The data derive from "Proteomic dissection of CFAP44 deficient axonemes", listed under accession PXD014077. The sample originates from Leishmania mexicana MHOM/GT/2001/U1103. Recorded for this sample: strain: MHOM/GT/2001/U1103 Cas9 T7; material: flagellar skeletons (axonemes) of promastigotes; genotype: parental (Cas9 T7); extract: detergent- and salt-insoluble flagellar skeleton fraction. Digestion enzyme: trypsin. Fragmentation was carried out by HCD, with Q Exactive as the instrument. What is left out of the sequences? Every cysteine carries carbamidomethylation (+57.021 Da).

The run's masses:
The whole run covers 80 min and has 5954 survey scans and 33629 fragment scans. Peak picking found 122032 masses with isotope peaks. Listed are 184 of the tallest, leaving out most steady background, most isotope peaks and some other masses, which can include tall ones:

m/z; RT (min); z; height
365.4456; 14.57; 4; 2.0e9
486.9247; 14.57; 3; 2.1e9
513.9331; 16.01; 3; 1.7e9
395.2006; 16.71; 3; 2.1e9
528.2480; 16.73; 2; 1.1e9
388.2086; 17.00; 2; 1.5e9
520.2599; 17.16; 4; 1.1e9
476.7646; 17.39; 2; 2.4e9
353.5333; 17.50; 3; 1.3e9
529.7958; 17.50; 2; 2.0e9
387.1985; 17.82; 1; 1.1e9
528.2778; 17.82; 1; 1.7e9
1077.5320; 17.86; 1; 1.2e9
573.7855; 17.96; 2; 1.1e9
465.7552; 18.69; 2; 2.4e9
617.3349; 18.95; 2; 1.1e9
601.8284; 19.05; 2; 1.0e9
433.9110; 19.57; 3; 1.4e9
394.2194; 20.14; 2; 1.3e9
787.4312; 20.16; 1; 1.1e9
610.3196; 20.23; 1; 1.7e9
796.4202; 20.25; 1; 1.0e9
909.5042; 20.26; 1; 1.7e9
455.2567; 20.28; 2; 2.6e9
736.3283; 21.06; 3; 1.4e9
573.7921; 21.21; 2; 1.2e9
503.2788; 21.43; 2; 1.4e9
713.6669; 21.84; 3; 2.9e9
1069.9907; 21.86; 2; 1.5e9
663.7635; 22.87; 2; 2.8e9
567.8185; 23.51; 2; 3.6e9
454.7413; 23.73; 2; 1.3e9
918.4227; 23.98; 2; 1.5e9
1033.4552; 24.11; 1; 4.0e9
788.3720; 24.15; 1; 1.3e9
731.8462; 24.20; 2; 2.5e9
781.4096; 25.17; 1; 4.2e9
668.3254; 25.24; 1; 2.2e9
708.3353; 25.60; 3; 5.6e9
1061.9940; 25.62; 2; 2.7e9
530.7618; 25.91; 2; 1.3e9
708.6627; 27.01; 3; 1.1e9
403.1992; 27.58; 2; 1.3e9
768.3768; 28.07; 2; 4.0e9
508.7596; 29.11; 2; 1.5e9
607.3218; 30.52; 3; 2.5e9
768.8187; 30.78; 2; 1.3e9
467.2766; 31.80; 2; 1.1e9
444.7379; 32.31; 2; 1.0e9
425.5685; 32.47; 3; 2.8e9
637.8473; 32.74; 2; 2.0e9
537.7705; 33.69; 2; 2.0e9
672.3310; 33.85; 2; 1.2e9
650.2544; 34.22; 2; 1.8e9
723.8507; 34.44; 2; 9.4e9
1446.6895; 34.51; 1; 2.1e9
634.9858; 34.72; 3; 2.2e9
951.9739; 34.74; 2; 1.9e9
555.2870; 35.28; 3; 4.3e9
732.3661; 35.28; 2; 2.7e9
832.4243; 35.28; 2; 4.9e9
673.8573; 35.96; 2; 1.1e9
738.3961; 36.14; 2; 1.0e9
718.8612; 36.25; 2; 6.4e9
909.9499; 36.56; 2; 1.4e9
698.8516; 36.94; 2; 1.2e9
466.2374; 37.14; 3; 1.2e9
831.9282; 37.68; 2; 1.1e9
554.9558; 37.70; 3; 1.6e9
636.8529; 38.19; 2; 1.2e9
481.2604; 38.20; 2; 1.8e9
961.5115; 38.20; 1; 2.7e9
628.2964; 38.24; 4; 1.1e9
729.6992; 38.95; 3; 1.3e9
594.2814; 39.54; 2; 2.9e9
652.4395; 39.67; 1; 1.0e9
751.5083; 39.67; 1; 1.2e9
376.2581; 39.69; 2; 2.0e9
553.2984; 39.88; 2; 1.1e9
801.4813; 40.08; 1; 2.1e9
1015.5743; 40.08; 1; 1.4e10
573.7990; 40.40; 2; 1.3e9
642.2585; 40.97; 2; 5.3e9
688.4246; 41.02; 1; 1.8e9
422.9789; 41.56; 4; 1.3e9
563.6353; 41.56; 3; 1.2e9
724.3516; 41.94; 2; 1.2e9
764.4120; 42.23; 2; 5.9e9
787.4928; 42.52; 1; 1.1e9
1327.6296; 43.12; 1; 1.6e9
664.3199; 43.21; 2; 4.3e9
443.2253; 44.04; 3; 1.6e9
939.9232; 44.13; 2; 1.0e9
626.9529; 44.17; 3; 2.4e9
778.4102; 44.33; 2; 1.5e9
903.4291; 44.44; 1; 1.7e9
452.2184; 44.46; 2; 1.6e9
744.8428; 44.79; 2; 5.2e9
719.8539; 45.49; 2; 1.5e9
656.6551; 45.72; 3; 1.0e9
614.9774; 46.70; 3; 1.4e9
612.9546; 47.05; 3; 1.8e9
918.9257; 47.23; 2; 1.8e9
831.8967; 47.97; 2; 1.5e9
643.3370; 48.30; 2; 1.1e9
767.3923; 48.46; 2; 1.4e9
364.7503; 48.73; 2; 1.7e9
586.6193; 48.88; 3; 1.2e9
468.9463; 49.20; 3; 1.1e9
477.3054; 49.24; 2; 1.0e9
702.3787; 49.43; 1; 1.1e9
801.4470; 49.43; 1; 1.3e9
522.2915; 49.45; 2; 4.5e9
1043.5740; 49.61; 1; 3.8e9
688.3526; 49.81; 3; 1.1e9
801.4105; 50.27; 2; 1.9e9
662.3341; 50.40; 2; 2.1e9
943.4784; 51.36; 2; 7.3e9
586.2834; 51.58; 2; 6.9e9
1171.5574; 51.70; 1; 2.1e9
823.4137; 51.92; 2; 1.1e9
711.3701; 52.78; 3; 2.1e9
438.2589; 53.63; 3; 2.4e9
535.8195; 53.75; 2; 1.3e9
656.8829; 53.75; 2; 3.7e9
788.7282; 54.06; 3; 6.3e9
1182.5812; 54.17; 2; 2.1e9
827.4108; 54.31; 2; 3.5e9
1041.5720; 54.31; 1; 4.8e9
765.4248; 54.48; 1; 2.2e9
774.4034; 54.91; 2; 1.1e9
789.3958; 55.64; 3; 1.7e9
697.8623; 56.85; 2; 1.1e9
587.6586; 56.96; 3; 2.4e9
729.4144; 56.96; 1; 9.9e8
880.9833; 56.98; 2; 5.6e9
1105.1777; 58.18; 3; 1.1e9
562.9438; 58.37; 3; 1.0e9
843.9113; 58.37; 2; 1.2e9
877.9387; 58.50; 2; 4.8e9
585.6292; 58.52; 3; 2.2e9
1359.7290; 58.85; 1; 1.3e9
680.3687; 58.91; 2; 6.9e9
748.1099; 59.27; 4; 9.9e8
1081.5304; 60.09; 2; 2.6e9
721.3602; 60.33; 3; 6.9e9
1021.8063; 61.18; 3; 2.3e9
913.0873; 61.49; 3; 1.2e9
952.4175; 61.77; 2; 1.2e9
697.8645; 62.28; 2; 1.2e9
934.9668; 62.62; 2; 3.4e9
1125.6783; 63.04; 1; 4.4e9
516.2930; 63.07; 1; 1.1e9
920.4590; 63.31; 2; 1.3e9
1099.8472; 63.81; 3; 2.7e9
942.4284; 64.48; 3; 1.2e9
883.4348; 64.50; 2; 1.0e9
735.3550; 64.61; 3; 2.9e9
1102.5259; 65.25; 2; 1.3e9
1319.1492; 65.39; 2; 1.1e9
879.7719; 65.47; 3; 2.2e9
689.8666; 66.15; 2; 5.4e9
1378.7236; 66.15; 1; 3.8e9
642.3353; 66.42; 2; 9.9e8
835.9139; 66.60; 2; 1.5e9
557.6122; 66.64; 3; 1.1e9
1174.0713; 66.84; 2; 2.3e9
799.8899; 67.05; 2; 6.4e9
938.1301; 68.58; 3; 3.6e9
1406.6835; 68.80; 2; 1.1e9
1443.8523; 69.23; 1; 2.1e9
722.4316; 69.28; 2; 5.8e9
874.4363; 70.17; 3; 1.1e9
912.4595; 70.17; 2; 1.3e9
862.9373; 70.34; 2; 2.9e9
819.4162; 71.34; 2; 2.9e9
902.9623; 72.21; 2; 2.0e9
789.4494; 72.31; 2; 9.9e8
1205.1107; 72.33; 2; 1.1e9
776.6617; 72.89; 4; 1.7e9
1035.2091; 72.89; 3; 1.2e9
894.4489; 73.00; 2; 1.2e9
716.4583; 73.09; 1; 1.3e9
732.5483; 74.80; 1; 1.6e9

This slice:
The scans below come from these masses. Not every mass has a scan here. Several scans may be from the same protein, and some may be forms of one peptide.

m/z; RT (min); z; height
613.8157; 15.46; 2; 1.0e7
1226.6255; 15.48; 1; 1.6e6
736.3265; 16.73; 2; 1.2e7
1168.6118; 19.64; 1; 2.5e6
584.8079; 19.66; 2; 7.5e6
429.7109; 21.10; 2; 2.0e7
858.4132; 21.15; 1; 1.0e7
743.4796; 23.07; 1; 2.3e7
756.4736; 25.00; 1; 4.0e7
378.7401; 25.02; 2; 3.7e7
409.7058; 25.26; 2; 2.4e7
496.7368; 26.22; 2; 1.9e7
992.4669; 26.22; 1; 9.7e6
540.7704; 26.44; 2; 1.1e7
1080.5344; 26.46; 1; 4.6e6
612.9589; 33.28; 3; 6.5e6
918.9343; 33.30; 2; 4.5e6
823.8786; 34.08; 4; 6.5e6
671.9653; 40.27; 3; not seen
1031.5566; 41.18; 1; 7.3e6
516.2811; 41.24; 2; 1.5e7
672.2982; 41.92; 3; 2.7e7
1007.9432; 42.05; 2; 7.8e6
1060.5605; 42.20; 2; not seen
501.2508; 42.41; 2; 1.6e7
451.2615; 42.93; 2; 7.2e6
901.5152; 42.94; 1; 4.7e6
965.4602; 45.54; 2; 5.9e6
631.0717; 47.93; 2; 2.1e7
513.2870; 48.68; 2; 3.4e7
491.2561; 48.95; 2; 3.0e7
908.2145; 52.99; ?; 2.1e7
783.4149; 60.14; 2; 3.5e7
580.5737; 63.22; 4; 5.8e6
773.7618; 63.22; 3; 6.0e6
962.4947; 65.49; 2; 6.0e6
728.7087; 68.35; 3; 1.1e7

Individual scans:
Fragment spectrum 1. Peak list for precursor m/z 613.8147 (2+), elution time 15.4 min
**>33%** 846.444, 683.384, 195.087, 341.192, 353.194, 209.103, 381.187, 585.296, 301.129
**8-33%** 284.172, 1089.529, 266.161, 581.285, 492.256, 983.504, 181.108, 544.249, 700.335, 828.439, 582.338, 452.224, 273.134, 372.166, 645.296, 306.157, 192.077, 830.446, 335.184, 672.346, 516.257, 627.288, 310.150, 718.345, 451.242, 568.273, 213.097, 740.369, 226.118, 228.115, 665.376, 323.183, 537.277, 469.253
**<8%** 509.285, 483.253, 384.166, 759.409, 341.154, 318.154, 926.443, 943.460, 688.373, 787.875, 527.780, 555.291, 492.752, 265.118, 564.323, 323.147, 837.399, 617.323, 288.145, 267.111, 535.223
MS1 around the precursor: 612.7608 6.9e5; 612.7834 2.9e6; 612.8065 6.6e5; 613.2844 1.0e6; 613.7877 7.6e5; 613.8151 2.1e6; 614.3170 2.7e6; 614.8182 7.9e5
Identified fragments: 181.11 [internal AH-CO] | 195.09 [internal GH] | 209.10 [internal AH] | 226.12 [b3-H2O] | 265.12 [internal YT] | 266.16 [y2-H2O] | 273.13 [internal HY-CO] | 284.17 [y2] | 301.13 [internal HY] | 310.15 [internal TAH] | 323.15 [internal QGH] | 323.18 [y3-H2O] | 341.19 [y3] | 353.19 [a4] | 372.17 [internal AHY] | 381.19 [b4] | 451.24 [y4-H2O] | 452.22 [y4-NH3] | 469.25 [y4] | 483.25 [y8-H2O++] | 492.26 [y8++] | 516.26 [a5] | 527.78 [y9++] | 544.25 [b5] | 582.34 [y5] | 627.29 [b6-H2O] | 645.30 [b6] | 665.38 [y6-H2O] | 683.38 [y6] | 740.37 [b7-H2O] | 828.44 [y7-H2O] | 846.44 [y7] | 926.44 [b9-NH3] | 943.46 [b9] | 983.50 [y8]
Ranking: {"ATAHYTIQGHK": "90%"}
Source protein: Voltage-dependent anion-selective channel (LMXM_02_0460, E9AJK8)

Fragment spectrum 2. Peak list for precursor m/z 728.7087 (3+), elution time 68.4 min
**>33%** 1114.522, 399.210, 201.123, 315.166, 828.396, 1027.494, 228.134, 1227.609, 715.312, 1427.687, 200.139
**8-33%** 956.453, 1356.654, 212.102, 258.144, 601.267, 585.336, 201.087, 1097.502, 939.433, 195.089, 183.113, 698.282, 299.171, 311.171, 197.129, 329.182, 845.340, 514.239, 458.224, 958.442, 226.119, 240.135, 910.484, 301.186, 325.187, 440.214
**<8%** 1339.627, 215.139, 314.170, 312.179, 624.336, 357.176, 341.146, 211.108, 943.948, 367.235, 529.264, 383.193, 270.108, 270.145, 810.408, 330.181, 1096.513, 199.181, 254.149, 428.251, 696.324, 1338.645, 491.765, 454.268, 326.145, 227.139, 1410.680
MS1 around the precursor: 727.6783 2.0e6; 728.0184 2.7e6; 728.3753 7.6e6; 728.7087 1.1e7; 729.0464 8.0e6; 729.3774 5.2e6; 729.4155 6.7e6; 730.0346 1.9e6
Identified fragments: 183.11 [b2-H2O] | 200.14 [internal LN-CO] | 201.09 [internal AE] | 201.12 [b2] | 228.13 [internal LN] | 240.14 [internal TGV-H2O] | 258.14 [internal TGV] | 299.17 [internal NLA] | 312.18 [y2] | 314.17 [internal AEL] | 315.17 [b3] | 329.18 [internal ATGV] | 357.18 [internal GVAE] | 399.21 [y3] | 428.25 [b4] | 514.24 [y4] | 601.27 [y5] | 698.28 [y6-NH3] | 715.31 [y6] | 828.40 [y7] | 939.43 [y8-NH3] | 956.45 [y8] | 1027.49 [y9] | 1096.51 [y10-H2O] | 1097.50 [y10-NH3] | 1114.52 [y10] | 1227.61 [y11] | 1338.65 [y12-H2O] | 1339.63 [y12-NH3] | 1356.65 [y12] | 1427.69 [y13]
Ranking: {"SLNLATGVAELSAQLNSDSHR selected as M+1": "99%"}
Source protein: Sodium stibogluconate resistance protein (LmxM_30_0950_1, E8NHE8)

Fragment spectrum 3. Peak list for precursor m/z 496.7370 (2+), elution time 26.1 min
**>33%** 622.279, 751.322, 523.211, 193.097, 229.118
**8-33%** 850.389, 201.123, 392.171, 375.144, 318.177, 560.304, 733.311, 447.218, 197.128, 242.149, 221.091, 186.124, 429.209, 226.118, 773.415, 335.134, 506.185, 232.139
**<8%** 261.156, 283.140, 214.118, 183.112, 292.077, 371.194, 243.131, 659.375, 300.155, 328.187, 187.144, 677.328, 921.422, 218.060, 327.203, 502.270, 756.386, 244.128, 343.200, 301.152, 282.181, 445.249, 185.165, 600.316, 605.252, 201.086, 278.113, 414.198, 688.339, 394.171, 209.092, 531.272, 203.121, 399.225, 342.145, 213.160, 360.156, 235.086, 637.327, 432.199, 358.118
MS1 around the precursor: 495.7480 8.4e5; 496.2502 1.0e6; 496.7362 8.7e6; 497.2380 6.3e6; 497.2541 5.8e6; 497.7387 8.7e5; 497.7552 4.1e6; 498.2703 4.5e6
Identified fragments: 201.12 [internal VE-CO] | 218.06 [internal CG] | 229.12 [internal VE] | 232.14 [y2] | 242.15 [b3] | 292.08 [internal MC] | 300.16 [internal AVE] | 328.19 [internal VEV] | 342.15 [internal EVM-H2O] | 343.20 [a4] | 360.16 [internal EVM] | 371.19 [b4] | 375.14 [y3-NH3] | 392.17 [y3] | 399.23 [internal AVEV] | 506.19 [y4-NH3] | 523.21 [y4] | 605.25 [y5-NH3] | 622.28 [y5] | 733.31 [y6-H2O] | 751.32 [y6] | 850.39 [y7] | 921.42 [y8]
Ranking: {"AAVEVMCGR": "99%"}
Source protein: Voltage-dependent anion-selective channel (LMXM_02_0460, E9AJK8)
Apparently also in the isolation window: GYNVIEGNK (2+), giving 221.09 [b2] | 261.16 [y2] | 318.18 [y3] | 335.13 [b3] | 447.22 [y4] | 560.30 [y5] | 659.38 [y6] | 773.42 [y7]

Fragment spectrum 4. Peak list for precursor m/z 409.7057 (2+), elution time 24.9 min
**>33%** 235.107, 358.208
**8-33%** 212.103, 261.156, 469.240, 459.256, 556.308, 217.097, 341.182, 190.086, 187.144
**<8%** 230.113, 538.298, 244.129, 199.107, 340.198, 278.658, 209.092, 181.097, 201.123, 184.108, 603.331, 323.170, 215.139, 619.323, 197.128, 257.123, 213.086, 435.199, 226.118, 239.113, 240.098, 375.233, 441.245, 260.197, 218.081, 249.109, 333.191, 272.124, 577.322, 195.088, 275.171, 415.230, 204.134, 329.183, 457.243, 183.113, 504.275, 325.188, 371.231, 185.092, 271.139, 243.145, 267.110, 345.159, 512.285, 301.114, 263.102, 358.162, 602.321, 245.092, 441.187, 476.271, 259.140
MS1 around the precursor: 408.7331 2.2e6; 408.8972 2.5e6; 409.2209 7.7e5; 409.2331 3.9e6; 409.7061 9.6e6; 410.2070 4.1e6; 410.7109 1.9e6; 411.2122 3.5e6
Identified fragments: 181.10 [internal PT-H2O] | 184.11 [internal PN-CO] | 199.11 [internal PT] | 212.10 [internal PN] | 235.11 [a2] | 243.15 [y2-H2O] | 244.13 [y2-NH3] | 245.09 [b2-H2O] | 261.16 [y2] | 263.10 [b2] | 278.66 [y5++] | 340.20 [y3-H2O] | 341.18 [y3-NH3] | 358.21 [y3] | 441.25 [y4-H2O] | 459.26 [y4] | 538.30 [y5-H2O] | 556.31 [y5]
Ranking: {"DFPTPNK": "95%"}
Source protein: Voltage-dependent anion-selective channel (LMXM_02_0460, E9AJK8)

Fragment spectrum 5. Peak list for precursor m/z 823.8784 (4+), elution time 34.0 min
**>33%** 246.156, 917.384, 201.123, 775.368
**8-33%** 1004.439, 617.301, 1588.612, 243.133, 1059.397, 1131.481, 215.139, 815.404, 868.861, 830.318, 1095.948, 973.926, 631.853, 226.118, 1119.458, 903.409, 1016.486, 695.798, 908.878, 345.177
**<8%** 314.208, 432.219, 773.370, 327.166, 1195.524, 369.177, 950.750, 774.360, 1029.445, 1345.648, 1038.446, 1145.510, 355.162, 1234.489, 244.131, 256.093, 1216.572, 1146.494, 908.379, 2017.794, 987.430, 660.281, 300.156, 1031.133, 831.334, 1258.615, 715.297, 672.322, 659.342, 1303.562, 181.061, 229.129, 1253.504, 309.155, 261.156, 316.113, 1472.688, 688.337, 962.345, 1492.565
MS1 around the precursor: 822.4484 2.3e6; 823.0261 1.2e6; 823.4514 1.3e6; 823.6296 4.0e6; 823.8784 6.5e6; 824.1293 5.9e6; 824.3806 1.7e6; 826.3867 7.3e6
Identified fragments: 201.12 [b2] | 215.14 [internal LE-CO] | 229.13 [y2-NH3] | 243.13 [internal LE] | 244.13 [internal DK] | 246.16 [y2] | 300.16 [internal LEG] | 309.16 [y6++] | 314.21 [b3] | 316.11 [internal ADE] | 327.17 [internal TDK-H2O] | 345.18 [internal TDK] | 432.22 [y4] | 617.30 [y6] | 688.34 [y7] | 695.80 [y14++] | 775.37 [y8] | 868.86 [y18++] | 908.38 [y19-H2O++] | 908.88 [y19-NH3++] | 917.38 [y19++] | 973.93 [y20++] | 1004.44 [y11] | 1029.45 [y21-H2O++] | 1031.13 [y31+++] | 1038.45 [y21++] | 1119.46 [y12] | 1131.48 [y23++] | 1195.52 [y24++] | 1234.49 [y13] | 1303.56 [y26++] | 1345.65 [b13]
Ranking: {"TVLEGSVTDKADELPSSGDRDDGGDSAGQADAR selected as M+1": "99%"}
Source protein: Sodium stibogluconate resistance protein (LmxM_30_0950_1, E8NHE8)

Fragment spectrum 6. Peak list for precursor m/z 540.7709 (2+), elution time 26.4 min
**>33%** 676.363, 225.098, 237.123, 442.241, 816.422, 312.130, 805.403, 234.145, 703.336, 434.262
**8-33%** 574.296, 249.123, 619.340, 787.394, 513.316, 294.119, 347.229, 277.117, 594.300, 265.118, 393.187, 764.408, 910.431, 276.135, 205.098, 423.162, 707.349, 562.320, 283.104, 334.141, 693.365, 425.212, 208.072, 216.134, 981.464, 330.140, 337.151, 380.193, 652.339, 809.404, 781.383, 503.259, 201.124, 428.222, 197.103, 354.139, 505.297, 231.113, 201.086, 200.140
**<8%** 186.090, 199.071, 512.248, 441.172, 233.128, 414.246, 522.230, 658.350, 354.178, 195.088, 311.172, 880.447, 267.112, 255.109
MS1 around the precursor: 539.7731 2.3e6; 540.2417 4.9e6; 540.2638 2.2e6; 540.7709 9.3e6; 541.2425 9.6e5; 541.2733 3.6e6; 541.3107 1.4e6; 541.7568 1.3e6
Identified fragments: 216.13 [y2-H2O] | 234.15 [y2] | 276.14 [b3] | 334.14 [internal GFE] | 347.23 [y3] | 434.26 [y4] | 505.30 [y5] | 562.32 [y6] | 619.34 [y7] | 658.35 [y8-H2O] | 676.36 [y8] | 787.39 [y9-H2O] | 805.40 [y9]
Ranking: {"AGFEGGGASLSK": "99%"}
Source protein: Sodium stibogluconate resistance protein (LmxM_30_0950_1, E8NHE8)

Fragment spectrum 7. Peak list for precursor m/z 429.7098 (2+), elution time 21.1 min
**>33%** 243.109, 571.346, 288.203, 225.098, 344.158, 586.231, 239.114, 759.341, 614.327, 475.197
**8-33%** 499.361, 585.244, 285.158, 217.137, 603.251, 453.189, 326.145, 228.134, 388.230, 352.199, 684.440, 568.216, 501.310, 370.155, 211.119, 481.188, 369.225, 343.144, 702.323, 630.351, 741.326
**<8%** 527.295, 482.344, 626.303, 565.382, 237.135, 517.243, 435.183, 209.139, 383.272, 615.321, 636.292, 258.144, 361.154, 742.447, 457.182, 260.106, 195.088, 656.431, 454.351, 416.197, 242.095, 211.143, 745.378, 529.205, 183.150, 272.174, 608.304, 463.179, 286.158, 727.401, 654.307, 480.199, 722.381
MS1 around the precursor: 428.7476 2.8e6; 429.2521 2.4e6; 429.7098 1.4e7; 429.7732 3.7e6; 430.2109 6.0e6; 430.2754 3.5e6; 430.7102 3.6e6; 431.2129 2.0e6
Identified fragments: 211.12 [internal TH-CO] | 225.10 [y2-H2O] | 228.13 [internal VQ] | 239.11 [internal TH] | 243.11 [y2] | 260.11 [internal QM] | 285.16 [internal GVQ] | 326.15 [y3-H2O] | 343.14 [internal QMT-H2O] | 344.16 [y3] | 361.15 [internal QMT] | 370.16 [internal MTH] | 416.20 [internal GVQM] | 457.18 [y4-H2O] | 475.20 [y4] | 585.24 [y5-H2O] | 586.23 [y5-NH3] | 603.25 [y5] | 702.32 [y6] | 741.33 [y7-H2O] | 759.34 [y7]
Ranking: {"VGVQMTHS": "99%"}
Source protein: Voltage-dependent anion-selective channel (LMXM_02_0460, E9AJK8)

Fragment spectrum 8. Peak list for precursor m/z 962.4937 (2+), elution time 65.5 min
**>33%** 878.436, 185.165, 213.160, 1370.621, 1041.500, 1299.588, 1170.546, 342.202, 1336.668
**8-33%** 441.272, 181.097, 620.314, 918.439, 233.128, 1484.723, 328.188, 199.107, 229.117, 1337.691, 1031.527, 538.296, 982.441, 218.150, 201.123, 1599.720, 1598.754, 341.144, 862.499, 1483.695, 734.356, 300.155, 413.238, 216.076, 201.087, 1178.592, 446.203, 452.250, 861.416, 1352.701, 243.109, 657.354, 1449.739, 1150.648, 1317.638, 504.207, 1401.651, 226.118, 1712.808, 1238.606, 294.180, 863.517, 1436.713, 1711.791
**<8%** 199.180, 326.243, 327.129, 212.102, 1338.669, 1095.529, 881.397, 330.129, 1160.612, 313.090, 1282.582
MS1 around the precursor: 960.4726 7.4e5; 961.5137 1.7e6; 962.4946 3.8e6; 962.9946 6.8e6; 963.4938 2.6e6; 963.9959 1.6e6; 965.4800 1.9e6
Identified fragments: 185.17 [a2] | 201.09 [internal AE] | 201.12 [internal LS] | 212.10 [internal PN] | 213.16 [b2] | 229.12 [internal LD] | 300.16 [internal DLA] | 326.24 [b3] | 328.19 [internal VLD] | 330.13 [internal AEE] | 341.14 [internal PNE] | 342.20 [internal LDL] | 413.24 [internal LDLA] | 441.27 [b4] | 504.21 [internal EYPN] | 538.30 [y4] | 861.42 [y7-NH3] | 878.44 [y7] | 1041.50 [y8] | 1170.55 [y9] | 1282.58 [y10-NH3] | 1299.59 [y10] | 1370.62 [y11] | 1483.70 [y12] | 1598.75 [y13] | 1711.79 [y14] | 1712.81 [y14 iso1]
Ranking: {"LVLDLAEEYPNEYLSR": "99%"}
Source protein: Sodium stibogluconate resistance protein (LmxM_30_0950_1, E8NHE8)

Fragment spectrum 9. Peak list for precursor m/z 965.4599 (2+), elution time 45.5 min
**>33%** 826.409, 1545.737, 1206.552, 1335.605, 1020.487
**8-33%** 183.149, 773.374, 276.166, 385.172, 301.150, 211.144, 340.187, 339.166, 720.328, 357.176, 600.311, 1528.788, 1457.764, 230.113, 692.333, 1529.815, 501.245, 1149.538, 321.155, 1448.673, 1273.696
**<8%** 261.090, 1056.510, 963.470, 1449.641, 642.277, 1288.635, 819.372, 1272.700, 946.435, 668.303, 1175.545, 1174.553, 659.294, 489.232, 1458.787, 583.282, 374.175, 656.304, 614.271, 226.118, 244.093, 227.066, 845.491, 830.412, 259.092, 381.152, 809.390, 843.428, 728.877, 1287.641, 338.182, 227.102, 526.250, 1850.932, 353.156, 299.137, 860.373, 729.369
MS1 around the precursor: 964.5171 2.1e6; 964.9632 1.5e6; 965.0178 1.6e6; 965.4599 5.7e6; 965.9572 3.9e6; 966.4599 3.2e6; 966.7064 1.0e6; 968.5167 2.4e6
Identified fragments: 183.15 [internal PL-CO] | 211.14 [internal PL] | 227.10 [internal PE] | 244.09 [internal GEG] | 321.16 [y2-NH3] | 338.18 [y2] | 340.19 [internal PLE] | 357.18 [a4] | 381.15 [internal GEGH] | 385.17 [b4] | 489.23 [internal PEVY] | 501.25 [y3] | 526.25 [internal PLEGE] | 583.28 [y4-NH3] | 600.31 [y4] | 659.29 [y11-H2O++] | 668.30 [y11++] | 729.37 [y5] | 773.37 [y13++] | 809.39 [y6-NH3] | 826.41 [y6] | 946.44 [y7-NH3] | 963.47 [y7] | 1020.49 [y8] | 1149.54 [y9] | 1206.55 [y10] | 1335.61 [y11] | 1448.67 [y12] | 1545.74 [y13]
Ranking: {"(-17.03)-QSSVPLEGEGHPEVYYR": "90%"}
Source protein: Sodium stibogluconate resistance protein (LmxM_30_0950_1, E8NHE8)

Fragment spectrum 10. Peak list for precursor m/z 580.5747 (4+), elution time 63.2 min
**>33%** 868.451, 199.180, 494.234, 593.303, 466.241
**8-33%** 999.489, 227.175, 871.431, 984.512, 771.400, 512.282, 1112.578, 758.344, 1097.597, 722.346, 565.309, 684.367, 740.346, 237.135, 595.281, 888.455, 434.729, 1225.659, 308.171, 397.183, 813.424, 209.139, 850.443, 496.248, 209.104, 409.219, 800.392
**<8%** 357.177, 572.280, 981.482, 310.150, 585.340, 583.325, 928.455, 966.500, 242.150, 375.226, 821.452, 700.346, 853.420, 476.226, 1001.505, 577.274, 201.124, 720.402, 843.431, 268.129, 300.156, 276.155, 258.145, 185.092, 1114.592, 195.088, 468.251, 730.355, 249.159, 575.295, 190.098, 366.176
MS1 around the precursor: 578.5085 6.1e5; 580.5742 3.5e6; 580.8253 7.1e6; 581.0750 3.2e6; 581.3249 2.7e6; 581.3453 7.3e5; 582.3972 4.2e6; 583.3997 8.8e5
Identified fragments: 185.09 [internal PS] | 195.09 [internal GH] | 199.18 [a2] | 209.10 [internal AH] | 209.14 [internal HV-CO] | 227.18 [b2] | 237.14 [internal HV] | 242.15 [internal LQ] | 258.15 [y2-H2O] | 276.16 [y2] | 300.16 [internal LAD] | 308.17 [internal IGH] | 310.15 [internal TAH] | 357.18 [internal ADIG] | 366.18 [internal HVE] | 375.23 [y3] | 397.18 [internal STAH] | 409.22 [internal IGHT] | 434.73 [y8++] | 494.23 [internal PSTAH] | 512.28 [y4] | 565.31 [y5-H2O] | 583.33 [y5] | 593.30 [internal PSTAHV] | 684.37 [y6] | 720.40 [b7] | 771.40 [y7] | 821.45 [b8] | 850.44 [y8-H2O] | 868.45 [y8] | 966.50 [b9-H2O] | 984.51 [b9] | 1097.60 [b10] | 1225.66 [b11]
Ranking: {"LLADIGHTYLQLIPSTAHVEK": "99%"}
Source protein: Sodium stibogluconate resistance protein (LmxM_30_0950_1, E8NHE8)

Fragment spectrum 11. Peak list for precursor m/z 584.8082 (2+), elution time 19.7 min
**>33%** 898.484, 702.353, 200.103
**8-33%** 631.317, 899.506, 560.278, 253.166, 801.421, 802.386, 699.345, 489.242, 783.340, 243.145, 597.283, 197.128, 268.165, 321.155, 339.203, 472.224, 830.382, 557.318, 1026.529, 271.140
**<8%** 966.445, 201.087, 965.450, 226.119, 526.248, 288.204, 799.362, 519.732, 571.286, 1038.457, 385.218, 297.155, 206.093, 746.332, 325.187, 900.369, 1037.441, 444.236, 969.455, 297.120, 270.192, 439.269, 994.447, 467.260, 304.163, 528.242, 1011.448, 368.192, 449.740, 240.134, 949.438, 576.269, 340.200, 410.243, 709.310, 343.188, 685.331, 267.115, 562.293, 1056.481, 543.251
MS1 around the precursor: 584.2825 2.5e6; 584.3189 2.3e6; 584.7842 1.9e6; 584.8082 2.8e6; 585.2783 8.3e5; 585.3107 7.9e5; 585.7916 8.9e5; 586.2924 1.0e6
Identified fragments: 197.13 [internal PV] | 200.10 [b3] | 201.09 [internal AE] | 226.12 [internal GAP] | 243.15 [a4] | 268.17 [internal APV] | 271.14 [b4] | 297.16 [internal AGAP] | 304.16 [y2] | 325.19 [internal GAPV] | 339.20 [internal APVA] | 340.20 [a5] | 368.19 [b5] | 439.27 [a6] | 449.74 [y10++] | 467.26 [b6] | 489.24 [y5] | 543.25 [y6-NH3] | 560.28 [y6] | 631.32 [y7] | 685.33 [y8-NH3] | 702.35 [y8] | 801.42 [y9] | 1026.53 [y12]
Ranking: {"AAGAPVAAAGGAER": "99%"}
Source protein: Gamma-soluble NSF attachment protein (LMXM_33_0540, E9B4M3)
Apparently also in the isolation window: LRDGEAGMYR (2+), giving 270.19 [b2] | 385.22 [b3] | 526.25 [y4] | 571.29 [b5] | 597.28 [y5] | 699.35 [b7] | 783.34 [y7] | 830.38 [b8]

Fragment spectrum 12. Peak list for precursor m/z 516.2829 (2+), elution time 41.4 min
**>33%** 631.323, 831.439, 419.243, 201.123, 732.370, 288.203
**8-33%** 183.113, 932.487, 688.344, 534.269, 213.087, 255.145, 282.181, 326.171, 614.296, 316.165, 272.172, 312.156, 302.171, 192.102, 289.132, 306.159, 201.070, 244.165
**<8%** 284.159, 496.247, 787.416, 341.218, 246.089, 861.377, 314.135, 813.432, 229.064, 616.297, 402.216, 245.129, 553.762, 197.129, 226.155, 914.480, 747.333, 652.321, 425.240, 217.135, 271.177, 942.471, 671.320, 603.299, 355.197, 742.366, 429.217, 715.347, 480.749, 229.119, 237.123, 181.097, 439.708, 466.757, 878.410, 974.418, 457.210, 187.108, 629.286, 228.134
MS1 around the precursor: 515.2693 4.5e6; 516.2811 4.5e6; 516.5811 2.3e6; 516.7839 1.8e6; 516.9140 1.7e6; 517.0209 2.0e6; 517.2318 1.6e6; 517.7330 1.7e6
Identified fragments: 183.11 [b2-H2O] | 201.12 [b2] | 213.09 [internal PD] | 217.14 [internal IM-CO] | 229.12 [internal DI] | 245.13 [internal IM] | 282.18 [b3-H2O] | 284.16 [internal TVT-H2O] | 289.13 [y2-NH3] | 302.17 [internal TVT] | 306.16 [y2] | 314.14 [internal TPD] | 316.17 [y5++] | 326.17 [internal PDI] | 402.22 [y3-NH3] | 419.24 [y3] | 457.21 [internal PDIM] | 534.27 [y4] | 614.30 [y5-NH3] | 631.32 [y5] | 715.35 [y6-NH3] | 732.37 [y6] | 813.43 [y7-H2O] | 831.44 [y7] | 914.48 [y8-H2O] | 932.49 [y8]
Ranking: {"VTVTPDIMR": "99%"}
Source protein: Voltage-dependent anion-selective channel (LMXM_02_0460, E9AJK8)

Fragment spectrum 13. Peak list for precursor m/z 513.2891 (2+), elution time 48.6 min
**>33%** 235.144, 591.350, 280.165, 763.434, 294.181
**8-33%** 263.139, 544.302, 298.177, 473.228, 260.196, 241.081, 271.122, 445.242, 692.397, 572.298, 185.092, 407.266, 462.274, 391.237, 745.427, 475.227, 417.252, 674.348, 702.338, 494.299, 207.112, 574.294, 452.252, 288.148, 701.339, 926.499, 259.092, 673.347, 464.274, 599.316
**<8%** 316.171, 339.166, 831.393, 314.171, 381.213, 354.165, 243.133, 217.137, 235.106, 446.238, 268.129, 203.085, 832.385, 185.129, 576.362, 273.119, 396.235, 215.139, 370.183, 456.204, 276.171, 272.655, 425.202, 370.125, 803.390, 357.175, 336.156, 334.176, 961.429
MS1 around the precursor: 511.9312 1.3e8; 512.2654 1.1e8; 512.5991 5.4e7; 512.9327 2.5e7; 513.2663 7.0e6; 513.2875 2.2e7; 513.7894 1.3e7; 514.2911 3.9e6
Identified fragments: 235.14 [a2] | 263.14 [b2] | 276.17 [y2-H2O] | 280.17 [internal PSL-H2O] | 294.18 [y2] | 298.18 [internal PSL] | 334.18 [b3] | 336.16 [internal YAT] | 357.18 [internal ATPS] | 407.27 [y3] | 445.24 [internal PSLF] | 494.30 [y4] | 591.35 [y5] | 692.40 [y6] | 745.43 [y7-H2O] | 763.43 [y7] | 926.50 [y8]
Ranking: {"VYATPSLFK": "99%"}
Source protein: Voltage-dependent anion-selective channel (LMXM_02_0460, E9AJK8)
Apparently also in the isolation window: MRQGVEEELAMLK (3+), giving 260.20 [y2] | 288.15 [b2] | 391.24 [y3] | 462.27 [y4] | 473.23 [b4] | 572.30 [b5] | 701.34 [b6]

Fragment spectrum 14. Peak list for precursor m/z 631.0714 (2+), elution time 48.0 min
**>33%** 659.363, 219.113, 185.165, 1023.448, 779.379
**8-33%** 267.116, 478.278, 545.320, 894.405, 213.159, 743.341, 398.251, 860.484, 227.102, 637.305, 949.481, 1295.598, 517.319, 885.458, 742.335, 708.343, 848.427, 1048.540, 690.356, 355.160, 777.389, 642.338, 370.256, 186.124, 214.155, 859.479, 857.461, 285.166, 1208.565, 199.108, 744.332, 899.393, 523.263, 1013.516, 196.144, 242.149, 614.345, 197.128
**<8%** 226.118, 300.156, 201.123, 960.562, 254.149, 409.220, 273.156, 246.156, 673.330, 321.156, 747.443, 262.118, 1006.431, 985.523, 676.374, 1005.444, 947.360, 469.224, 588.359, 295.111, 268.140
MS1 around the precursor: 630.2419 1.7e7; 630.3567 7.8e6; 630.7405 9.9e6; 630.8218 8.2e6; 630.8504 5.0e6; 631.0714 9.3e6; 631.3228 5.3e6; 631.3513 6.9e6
Identified fragments: no ion series assigned
Ranking: unassigned

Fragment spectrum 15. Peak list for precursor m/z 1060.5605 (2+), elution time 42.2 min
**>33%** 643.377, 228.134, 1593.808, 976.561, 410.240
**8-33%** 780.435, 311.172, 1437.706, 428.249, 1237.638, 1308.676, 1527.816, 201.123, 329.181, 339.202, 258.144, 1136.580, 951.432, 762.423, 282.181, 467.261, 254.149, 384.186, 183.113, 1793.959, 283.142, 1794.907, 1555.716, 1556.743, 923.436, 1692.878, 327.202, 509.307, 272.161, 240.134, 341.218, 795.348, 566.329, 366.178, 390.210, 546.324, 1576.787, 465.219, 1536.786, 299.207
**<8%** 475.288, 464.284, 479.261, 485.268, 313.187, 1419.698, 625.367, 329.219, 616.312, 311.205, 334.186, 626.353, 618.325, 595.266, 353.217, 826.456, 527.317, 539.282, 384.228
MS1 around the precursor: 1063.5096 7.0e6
Identified fragments: 183.11 [internal VT-H2O] | 201.12 [internal VT] | 228.13 [b3] | 240.13 [internal TVG-H2O] | 254.15 [internal AVT-H2O] | 258.14 [internal TVG] | 272.16 [internal AVT] | 283.14 [internal PAN] | 299.21 [a4] | 311.17 [internal NTI-H2O] | 327.20 [b4] | 329.18 [internal NTI] | 334.19 [internal PVH] | 384.19 [internal PANT] | 410.24 [b5-H2O] | 428.25 [b5] | 475.29 [y4] | 509.31 [b6-H2O] | 527.32 [b6] | 546.32 [y5] | 566.33 [b7-H2O] | 625.37 [y6-H2O] | 626.35 [y6-NH3] | 643.38 [y6] | 762.42 [y7-H2O] | 780.44 [y7] | 976.56 [y9] | 1136.58 [y10] | 1237.64 [y11] | 1308.68 [y12] | 1419.70 [y13-H2O] | 1437.71 [y13] | 1536.79 [y14] | 1576.79 [y15-NH3] | 1593.81 [y15] | 1692.88 [y16]
Ranking: {"GVAVTVGVEATCPVHPANTIK": "99%"}
Source protein: Voltage-dependent anion-selective channel (LMXM_02_0460, E9AJK8)

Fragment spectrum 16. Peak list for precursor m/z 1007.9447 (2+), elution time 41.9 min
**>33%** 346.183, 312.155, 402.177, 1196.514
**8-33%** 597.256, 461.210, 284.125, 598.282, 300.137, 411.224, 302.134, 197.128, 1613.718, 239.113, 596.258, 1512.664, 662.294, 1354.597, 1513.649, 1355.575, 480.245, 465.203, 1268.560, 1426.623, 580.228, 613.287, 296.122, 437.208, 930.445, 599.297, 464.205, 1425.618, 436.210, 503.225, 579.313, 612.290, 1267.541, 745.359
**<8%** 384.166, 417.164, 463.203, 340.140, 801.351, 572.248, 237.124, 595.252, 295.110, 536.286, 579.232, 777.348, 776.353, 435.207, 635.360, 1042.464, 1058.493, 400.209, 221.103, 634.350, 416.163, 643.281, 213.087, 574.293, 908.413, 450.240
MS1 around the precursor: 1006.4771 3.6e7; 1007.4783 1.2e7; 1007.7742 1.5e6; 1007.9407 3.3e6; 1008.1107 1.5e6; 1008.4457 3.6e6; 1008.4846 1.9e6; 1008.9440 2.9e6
Identified fragments: 237.12 [a2] | 346.18 [y3] | 384.17 [b3-H2O] | 402.18 [b3] | 461.21 [y4] | 503.23 [b4] | 572.25 [b5-H2O] | 574.29 [y5] | 643.28 [b6-H2O] | 801.35 [b8-H2O] | 1196.51 [y10] | 1267.54 [y11] | 1354.60 [y12] | 1425.62 [y13] | 1426.62 [y13 iso1] | 1512.66 [y14] | 1613.72 [y15]
Ranking: {"TYHTSASAPCSFMLN(+0.98)GNR": "99%"}
Source protein: Voltage-dependent anion-selective channel (LMXM_02_0460, E9AJK8)

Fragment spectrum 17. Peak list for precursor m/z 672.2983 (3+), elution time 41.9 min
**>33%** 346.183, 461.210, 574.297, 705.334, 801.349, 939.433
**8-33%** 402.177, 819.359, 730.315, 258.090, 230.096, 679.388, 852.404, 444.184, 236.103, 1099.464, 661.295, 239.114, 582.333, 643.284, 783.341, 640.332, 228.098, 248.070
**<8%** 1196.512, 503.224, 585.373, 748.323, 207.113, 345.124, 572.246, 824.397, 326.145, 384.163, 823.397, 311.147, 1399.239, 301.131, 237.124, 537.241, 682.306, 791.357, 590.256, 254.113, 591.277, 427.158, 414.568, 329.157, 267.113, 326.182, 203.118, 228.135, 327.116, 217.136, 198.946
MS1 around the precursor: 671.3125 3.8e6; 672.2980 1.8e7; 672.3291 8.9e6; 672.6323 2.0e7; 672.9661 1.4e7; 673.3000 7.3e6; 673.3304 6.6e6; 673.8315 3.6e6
The same neutral mass as scan 16, at another charge and at about the same time. Recurring here: that scan's b3, b4, y3, y4, y5 and y10.
Identified fragments: 230.10 [internal PC-CO] | 237.12 [a2] | 239.11 [internal HT] | 248.07 [internal CS] | 258.09 [internal PC] | 301.13 [internal YH] | 326.15 [internal HTS] | 329.16 [y3-NH3] | 345.12 [internal PCS] | 346.18 [y3] | 384.16 [b3-H2O] | 402.18 [b3] | 444.18 [y4-NH3] | 461.21 [y4] | 503.22 [b4] | 572.25 [b5-H2O] | 574.30 [y5] | 590.26 [b5] | 643.28 [b6-H2O] | 661.30 [b6] | 705.33 [y6] | 730.32 [b7-H2O] | 748.32 [b7] | 801.35 [b8-H2O] | 819.36 [b8] | 852.40 [y7] | 939.43 [y8] | 1099.46 [y9] | 1196.51 [y10]
Ranking: {"TYHTSASAPCSFMLN(+0.98)GNR": "99%"}
Source protein: Voltage-dependent anion-selective channel (LMXM_02_0460, E9AJK8)

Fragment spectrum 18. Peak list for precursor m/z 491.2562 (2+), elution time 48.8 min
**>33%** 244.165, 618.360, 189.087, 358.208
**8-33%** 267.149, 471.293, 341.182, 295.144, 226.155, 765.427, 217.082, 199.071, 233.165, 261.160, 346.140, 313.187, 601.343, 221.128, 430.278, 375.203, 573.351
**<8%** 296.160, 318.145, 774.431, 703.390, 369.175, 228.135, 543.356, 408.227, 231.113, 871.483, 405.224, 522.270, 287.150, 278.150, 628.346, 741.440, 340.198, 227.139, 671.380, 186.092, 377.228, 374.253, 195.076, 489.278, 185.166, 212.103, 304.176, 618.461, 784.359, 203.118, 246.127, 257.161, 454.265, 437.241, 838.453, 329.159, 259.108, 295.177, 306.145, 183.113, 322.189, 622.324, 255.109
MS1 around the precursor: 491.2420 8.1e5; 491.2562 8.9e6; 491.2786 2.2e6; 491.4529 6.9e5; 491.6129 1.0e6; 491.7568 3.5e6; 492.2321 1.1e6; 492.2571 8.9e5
Identified fragments: 189.09 [a2] | 199.07 [b2-H2O] | 212.10 [internal NP] | 217.08 [b2] | 226.16 [y2-H2O] | 227.14 [y2-NH3] | 228.14 [internal IN] | 233.17 [internal FI-CO] | 244.17 [y2] | 261.16 [internal FI] | 267.15 [internal FF-CO] | 295.14 [internal FF] | 340.20 [y3-H2O] | 341.18 [y3-NH3] | 346.14 [b3-H2O] | 358.21 [y3] | 375.20 [internal FIN] | 408.23 [internal FFI] | 454.27 [y4-NH3] | 471.29 [y4] | 522.27 [internal FFIN] | 618.36 [y5] | 765.43 [y6]
Ranking: {"DTFFINPK": "99%"}
Source protein: Voltage-dependent anion-selective channel (LMXM_02_0460, E9AJK8)

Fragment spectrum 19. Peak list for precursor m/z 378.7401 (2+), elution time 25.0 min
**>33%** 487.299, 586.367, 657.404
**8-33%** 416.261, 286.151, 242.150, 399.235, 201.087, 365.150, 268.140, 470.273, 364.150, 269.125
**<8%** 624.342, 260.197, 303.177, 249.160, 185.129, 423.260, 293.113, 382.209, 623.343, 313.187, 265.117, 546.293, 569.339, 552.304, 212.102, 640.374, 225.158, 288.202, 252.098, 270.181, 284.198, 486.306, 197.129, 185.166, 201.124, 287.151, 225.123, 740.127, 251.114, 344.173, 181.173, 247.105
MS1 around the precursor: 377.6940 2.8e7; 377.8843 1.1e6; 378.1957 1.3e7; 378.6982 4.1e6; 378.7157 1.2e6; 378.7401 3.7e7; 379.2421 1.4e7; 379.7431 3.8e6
Identified fragments: 185.13 [internal AL] | 242.15 [internal LQ] | 270.18 [b3] | 284.20 [internal VAL] | 286.15 [y2-NH3] | 303.18 [y2] | 313.19 [internal ALQ] | 399.24 [y3-NH3] | 416.26 [y3] | 470.27 [y4-NH3] | 487.30 [y4] | 569.34 [y5-NH3] | 586.37 [y5] | 640.37 [y6-NH3] | 657.40 [y6]
Ranking: {"VAVALQR": "99%"}
Source protein: Voltage-dependent anion-selective channel (LMXM_02_0460, E9AJK8)

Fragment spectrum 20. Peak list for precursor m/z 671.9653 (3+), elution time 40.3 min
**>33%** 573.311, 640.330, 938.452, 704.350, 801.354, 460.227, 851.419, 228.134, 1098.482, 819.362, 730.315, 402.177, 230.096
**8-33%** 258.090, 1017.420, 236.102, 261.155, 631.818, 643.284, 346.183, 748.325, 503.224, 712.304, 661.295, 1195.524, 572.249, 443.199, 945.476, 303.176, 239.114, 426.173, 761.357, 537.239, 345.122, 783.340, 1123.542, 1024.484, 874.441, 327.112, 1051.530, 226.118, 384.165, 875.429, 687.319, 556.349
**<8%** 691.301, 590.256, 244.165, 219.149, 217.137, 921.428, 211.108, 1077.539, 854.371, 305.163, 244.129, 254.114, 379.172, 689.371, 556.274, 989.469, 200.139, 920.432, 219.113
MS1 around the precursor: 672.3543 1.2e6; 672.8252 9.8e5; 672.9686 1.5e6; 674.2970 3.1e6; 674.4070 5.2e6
Relative to scan 17, this peptide measures about 1.00 Da lighter. The peaks in common include that scan's b3, b4, b5, b6, b7, b8 and y3. Shifted by that mass: scan 17's y5 to 573.31, y6 to 704.35, y7 to 851.42, y8 to 938.45, y9 to 1098.48.
Identified fragments: 200.14 [internal LN-CO] | 228.13 [internal LN] | 230.10 [internal PC-CO] | 239.11 [internal HT] | 258.09 [internal PC] | 327.11 [internal PCS-H2O] | 345.12 [internal PCS] | 346.18 [y3] | 384.17 [b3-H2O] | 402.18 [b3] | 443.20 [y4-NH3] | 460.23 [y4] | 503.22 [b4] | 572.25 [b5-H2O] | 573.31 [y5] | 590.26 [b5] | 643.28 [b6-H2O] | 661.30 [b6] | 687.32 [y6-NH3] | 704.35 [y6] | 730.32 [b7-H2O] | 748.33 [b7] | 801.35 [b8-H2O] | 819.36 [b8] | 851.42 [y7] | 854.37 [b16-H2O++] | 920.43 [y8-H2O] | 921.43 [y8-NH3] | 938.45 [y8] | 1098.48 [y9] | 1195.52 [y10]
Ranking: {"TYHTSASAPCSFMLNGNR": "90%"}
Source protein: Voltage-dependent anion-selective channel (LMXM_02_0460, E9AJK8)

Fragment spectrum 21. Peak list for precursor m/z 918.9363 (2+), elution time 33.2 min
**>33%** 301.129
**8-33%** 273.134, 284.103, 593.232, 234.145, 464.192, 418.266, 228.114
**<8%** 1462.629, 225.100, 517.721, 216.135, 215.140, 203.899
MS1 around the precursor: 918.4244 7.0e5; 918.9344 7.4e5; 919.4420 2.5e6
Identified fragments: 216.14 [y2-H2O] | 225.10 [internal SH] | 234.15 [y2] | 273.13 [a2] | 301.13 [b2] | 418.27 [y4] | 464.19 [b3] | 593.23 [b4]
Ranking: {"YHYEISHETCVALSK": "90%"}
Source protein: Voltage-dependent anion-selective channel (LMXM_02_0460, E9AJK8)

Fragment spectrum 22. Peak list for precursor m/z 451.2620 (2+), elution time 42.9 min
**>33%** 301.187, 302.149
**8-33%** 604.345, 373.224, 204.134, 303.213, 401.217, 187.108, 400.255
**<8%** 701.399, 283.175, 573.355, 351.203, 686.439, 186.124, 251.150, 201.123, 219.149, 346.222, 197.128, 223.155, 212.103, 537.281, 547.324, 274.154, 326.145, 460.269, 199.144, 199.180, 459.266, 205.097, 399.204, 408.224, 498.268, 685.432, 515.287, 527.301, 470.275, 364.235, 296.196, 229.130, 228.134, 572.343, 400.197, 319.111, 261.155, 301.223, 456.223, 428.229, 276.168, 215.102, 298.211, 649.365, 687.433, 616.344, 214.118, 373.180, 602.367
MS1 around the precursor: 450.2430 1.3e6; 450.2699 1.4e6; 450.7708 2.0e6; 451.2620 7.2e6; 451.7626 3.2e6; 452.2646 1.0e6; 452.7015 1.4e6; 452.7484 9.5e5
Identified fragments: 186.12 [y2-H2O] | 187.11 [y2-NH3] | 197.13 [internal VP] | 201.12 [b2] | 204.13 [y2] | 205.10 [internal GF] | 283.18 [y3-H2O] | 301.19 [y3] | 302.15 [internal PGF] | 351.20 [y7++] | 400.26 [y4] | 401.22 [internal PGFV] | 498.27 [internal PGFVP] | 547.32 [y5] | 604.35 [y6] | 701.40 [y7]
Ranking: {"SLPGFVPGK": "99%"}
Source protein: Sodium stibogluconate resistance protein (LmxM_30_0950_1, E8NHE8)

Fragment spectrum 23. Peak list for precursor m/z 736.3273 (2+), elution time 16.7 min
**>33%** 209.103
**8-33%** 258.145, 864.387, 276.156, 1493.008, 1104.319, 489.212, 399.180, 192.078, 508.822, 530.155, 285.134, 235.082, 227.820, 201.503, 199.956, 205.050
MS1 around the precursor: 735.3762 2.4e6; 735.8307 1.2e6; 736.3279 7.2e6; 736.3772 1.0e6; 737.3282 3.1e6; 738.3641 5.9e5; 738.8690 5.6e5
Identified fragments: 209.10 [b2] | 258.15 [y2-H2O] | 276.16 [y2] | 285.13 [internal HF] | 399.18 [internal NHF] | 489.21 [b9++] | 864.39 [y8]
Ranking: {"AHNHFNAANSMEK selected as M+1": "40%", "AHN(+0.98)HFNAANSMEK": "35%", "other": "25%"}
Source protein: Gamma-soluble NSF attachment protein (LMXM_33_0540, E9B4M3), if the peptide is right

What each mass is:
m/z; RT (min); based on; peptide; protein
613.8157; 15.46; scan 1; ATAHYTIQGHK; Voltage-dependent anion-selective channel (E9AJK8)
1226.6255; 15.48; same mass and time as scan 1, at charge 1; ATAHYTIQGHK; Voltage-dependent anion-selective channel (E9AJK8)
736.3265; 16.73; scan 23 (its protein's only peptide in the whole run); AHNHFNAANSMEK selected as M+1 (only a guess); Gamma-soluble NSF attachment protein (E9B4M3), if the peptide is right (rests on one peptide)
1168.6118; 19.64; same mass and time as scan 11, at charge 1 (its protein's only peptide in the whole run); AAGAPVAAAGGAER; Gamma-soluble NSF attachment protein (E9B4M3) (rests on one peptide)
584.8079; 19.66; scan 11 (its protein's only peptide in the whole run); AAGAPVAAAGGAER; Gamma-soluble NSF attachment protein (E9B4M3) (rests on one peptide)
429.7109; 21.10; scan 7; VGVQMTHS; Voltage-dependent anion-selective channel (E9AJK8)
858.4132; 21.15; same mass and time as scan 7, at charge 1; VGVQMTHS; Voltage-dependent anion-selective channel (E9AJK8)
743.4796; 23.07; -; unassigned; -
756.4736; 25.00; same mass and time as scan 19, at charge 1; VAVALQR; Voltage-dependent anion-selective channel (E9AJK8)
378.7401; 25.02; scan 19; VAVALQR; Voltage-dependent anion-selective channel (E9AJK8)
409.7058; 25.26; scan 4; DFPTPNK; Voltage-dependent anion-selective channel (E9AJK8)
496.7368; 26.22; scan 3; AAVEVMCGR; Voltage-dependent anion-selective channel (E9AJK8)
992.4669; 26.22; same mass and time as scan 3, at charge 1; AAVEVMCGR; Voltage-dependent anion-selective channel (E9AJK8)
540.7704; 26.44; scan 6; AGFEGGGASLSK; Sodium stibogluconate resistance protein (E8NHE8)
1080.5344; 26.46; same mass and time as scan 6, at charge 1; AGFEGGGASLSK; Sodium stibogluconate resistance protein (E8NHE8)
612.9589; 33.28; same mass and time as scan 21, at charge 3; YHYEISHETCVALSK; Voltage-dependent anion-selective channel (E9AJK8)
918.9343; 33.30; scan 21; YHYEISHETCVALSK; Voltage-dependent anion-selective channel (E9AJK8)
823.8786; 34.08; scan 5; TVLEGSVTDKADELPSSGDRDDGGDSAGQADAR selected as M+1; Sodium stibogluconate resistance protein (E8NHE8)
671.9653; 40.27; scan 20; TYHTSASAPCSFMLNGNR; Voltage-dependent anion-selective channel (E9AJK8)
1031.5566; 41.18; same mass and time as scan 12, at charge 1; VTVTPDIMR; Voltage-dependent anion-selective channel (E9AJK8)
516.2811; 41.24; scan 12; VTVTPDIMR; Voltage-dependent anion-selective channel (E9AJK8)
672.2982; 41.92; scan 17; TYHTSASAPCSFMLN(+0.98)GNR; Voltage-dependent anion-selective channel (E9AJK8)
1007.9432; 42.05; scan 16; TYHTSASAPCSFMLN(+0.98)GNR; Voltage-dependent anion-selective channel (E9AJK8)
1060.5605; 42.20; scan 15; GVAVTVGVEATCPVHPANTIK; Voltage-dependent anion-selective channel (E9AJK8)
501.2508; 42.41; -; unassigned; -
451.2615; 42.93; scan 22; SLPGFVPGK; Sodium stibogluconate resistance protein (E8NHE8)
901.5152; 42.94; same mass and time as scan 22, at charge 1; SLPGFVPGK; Sodium stibogluconate resistance protein (E8NHE8)
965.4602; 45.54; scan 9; (-17.03)-QSSVPLEGEGHPEVYYR; Sodium stibogluconate resistance protein (E8NHE8)
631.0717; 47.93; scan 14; unassigned; -
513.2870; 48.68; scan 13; VYATPSLFK; Voltage-dependent anion-selective channel (E9AJK8)
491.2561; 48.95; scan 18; DTFFINPK; Voltage-dependent anion-selective channel (E9AJK8)
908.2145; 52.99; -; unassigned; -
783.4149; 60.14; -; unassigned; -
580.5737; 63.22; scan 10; LLADIGHTYLQLIPSTAHVEK; Sodium stibogluconate resistance protein (E8NHE8)
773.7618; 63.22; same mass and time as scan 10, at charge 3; LLADIGHTYLQLIPSTAHVEK; Sodium stibogluconate resistance protein (E8NHE8)
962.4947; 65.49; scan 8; LVLDLAEEYPNEYLSR; Sodium stibogluconate resistance protein (E8NHE8)
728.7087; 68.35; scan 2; SLNLATGVAELSAQLNSDSHR selected as M+1; Sodium stibogluconate resistance protein (E8NHE8)

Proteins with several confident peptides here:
- Scans 1, 3, 4, 7, 12, 13, 15, 16, 17, 18, 19, 20 and 21: 11 peptides of Voltage-dependent anion-selective channel (LMXM_02_0460, E9AJK8). These scans cover residues 14-22, 35-41, 53-60, 83-91, 95-112, 117-131, 195-212, 217-225, 231-251 and 284-291 of its 291 residues.
- Scans 2, 5, 6, 8, 9, 10 and 22: 7 peptides of Sodium stibogluconate resistance protein (LmxM_30_0950_1, E8NHE8). These scans cover residues 5-21, 65-76, 103-135, 167-187, 232-252, 325-340 and 455-463 of its 621 residues.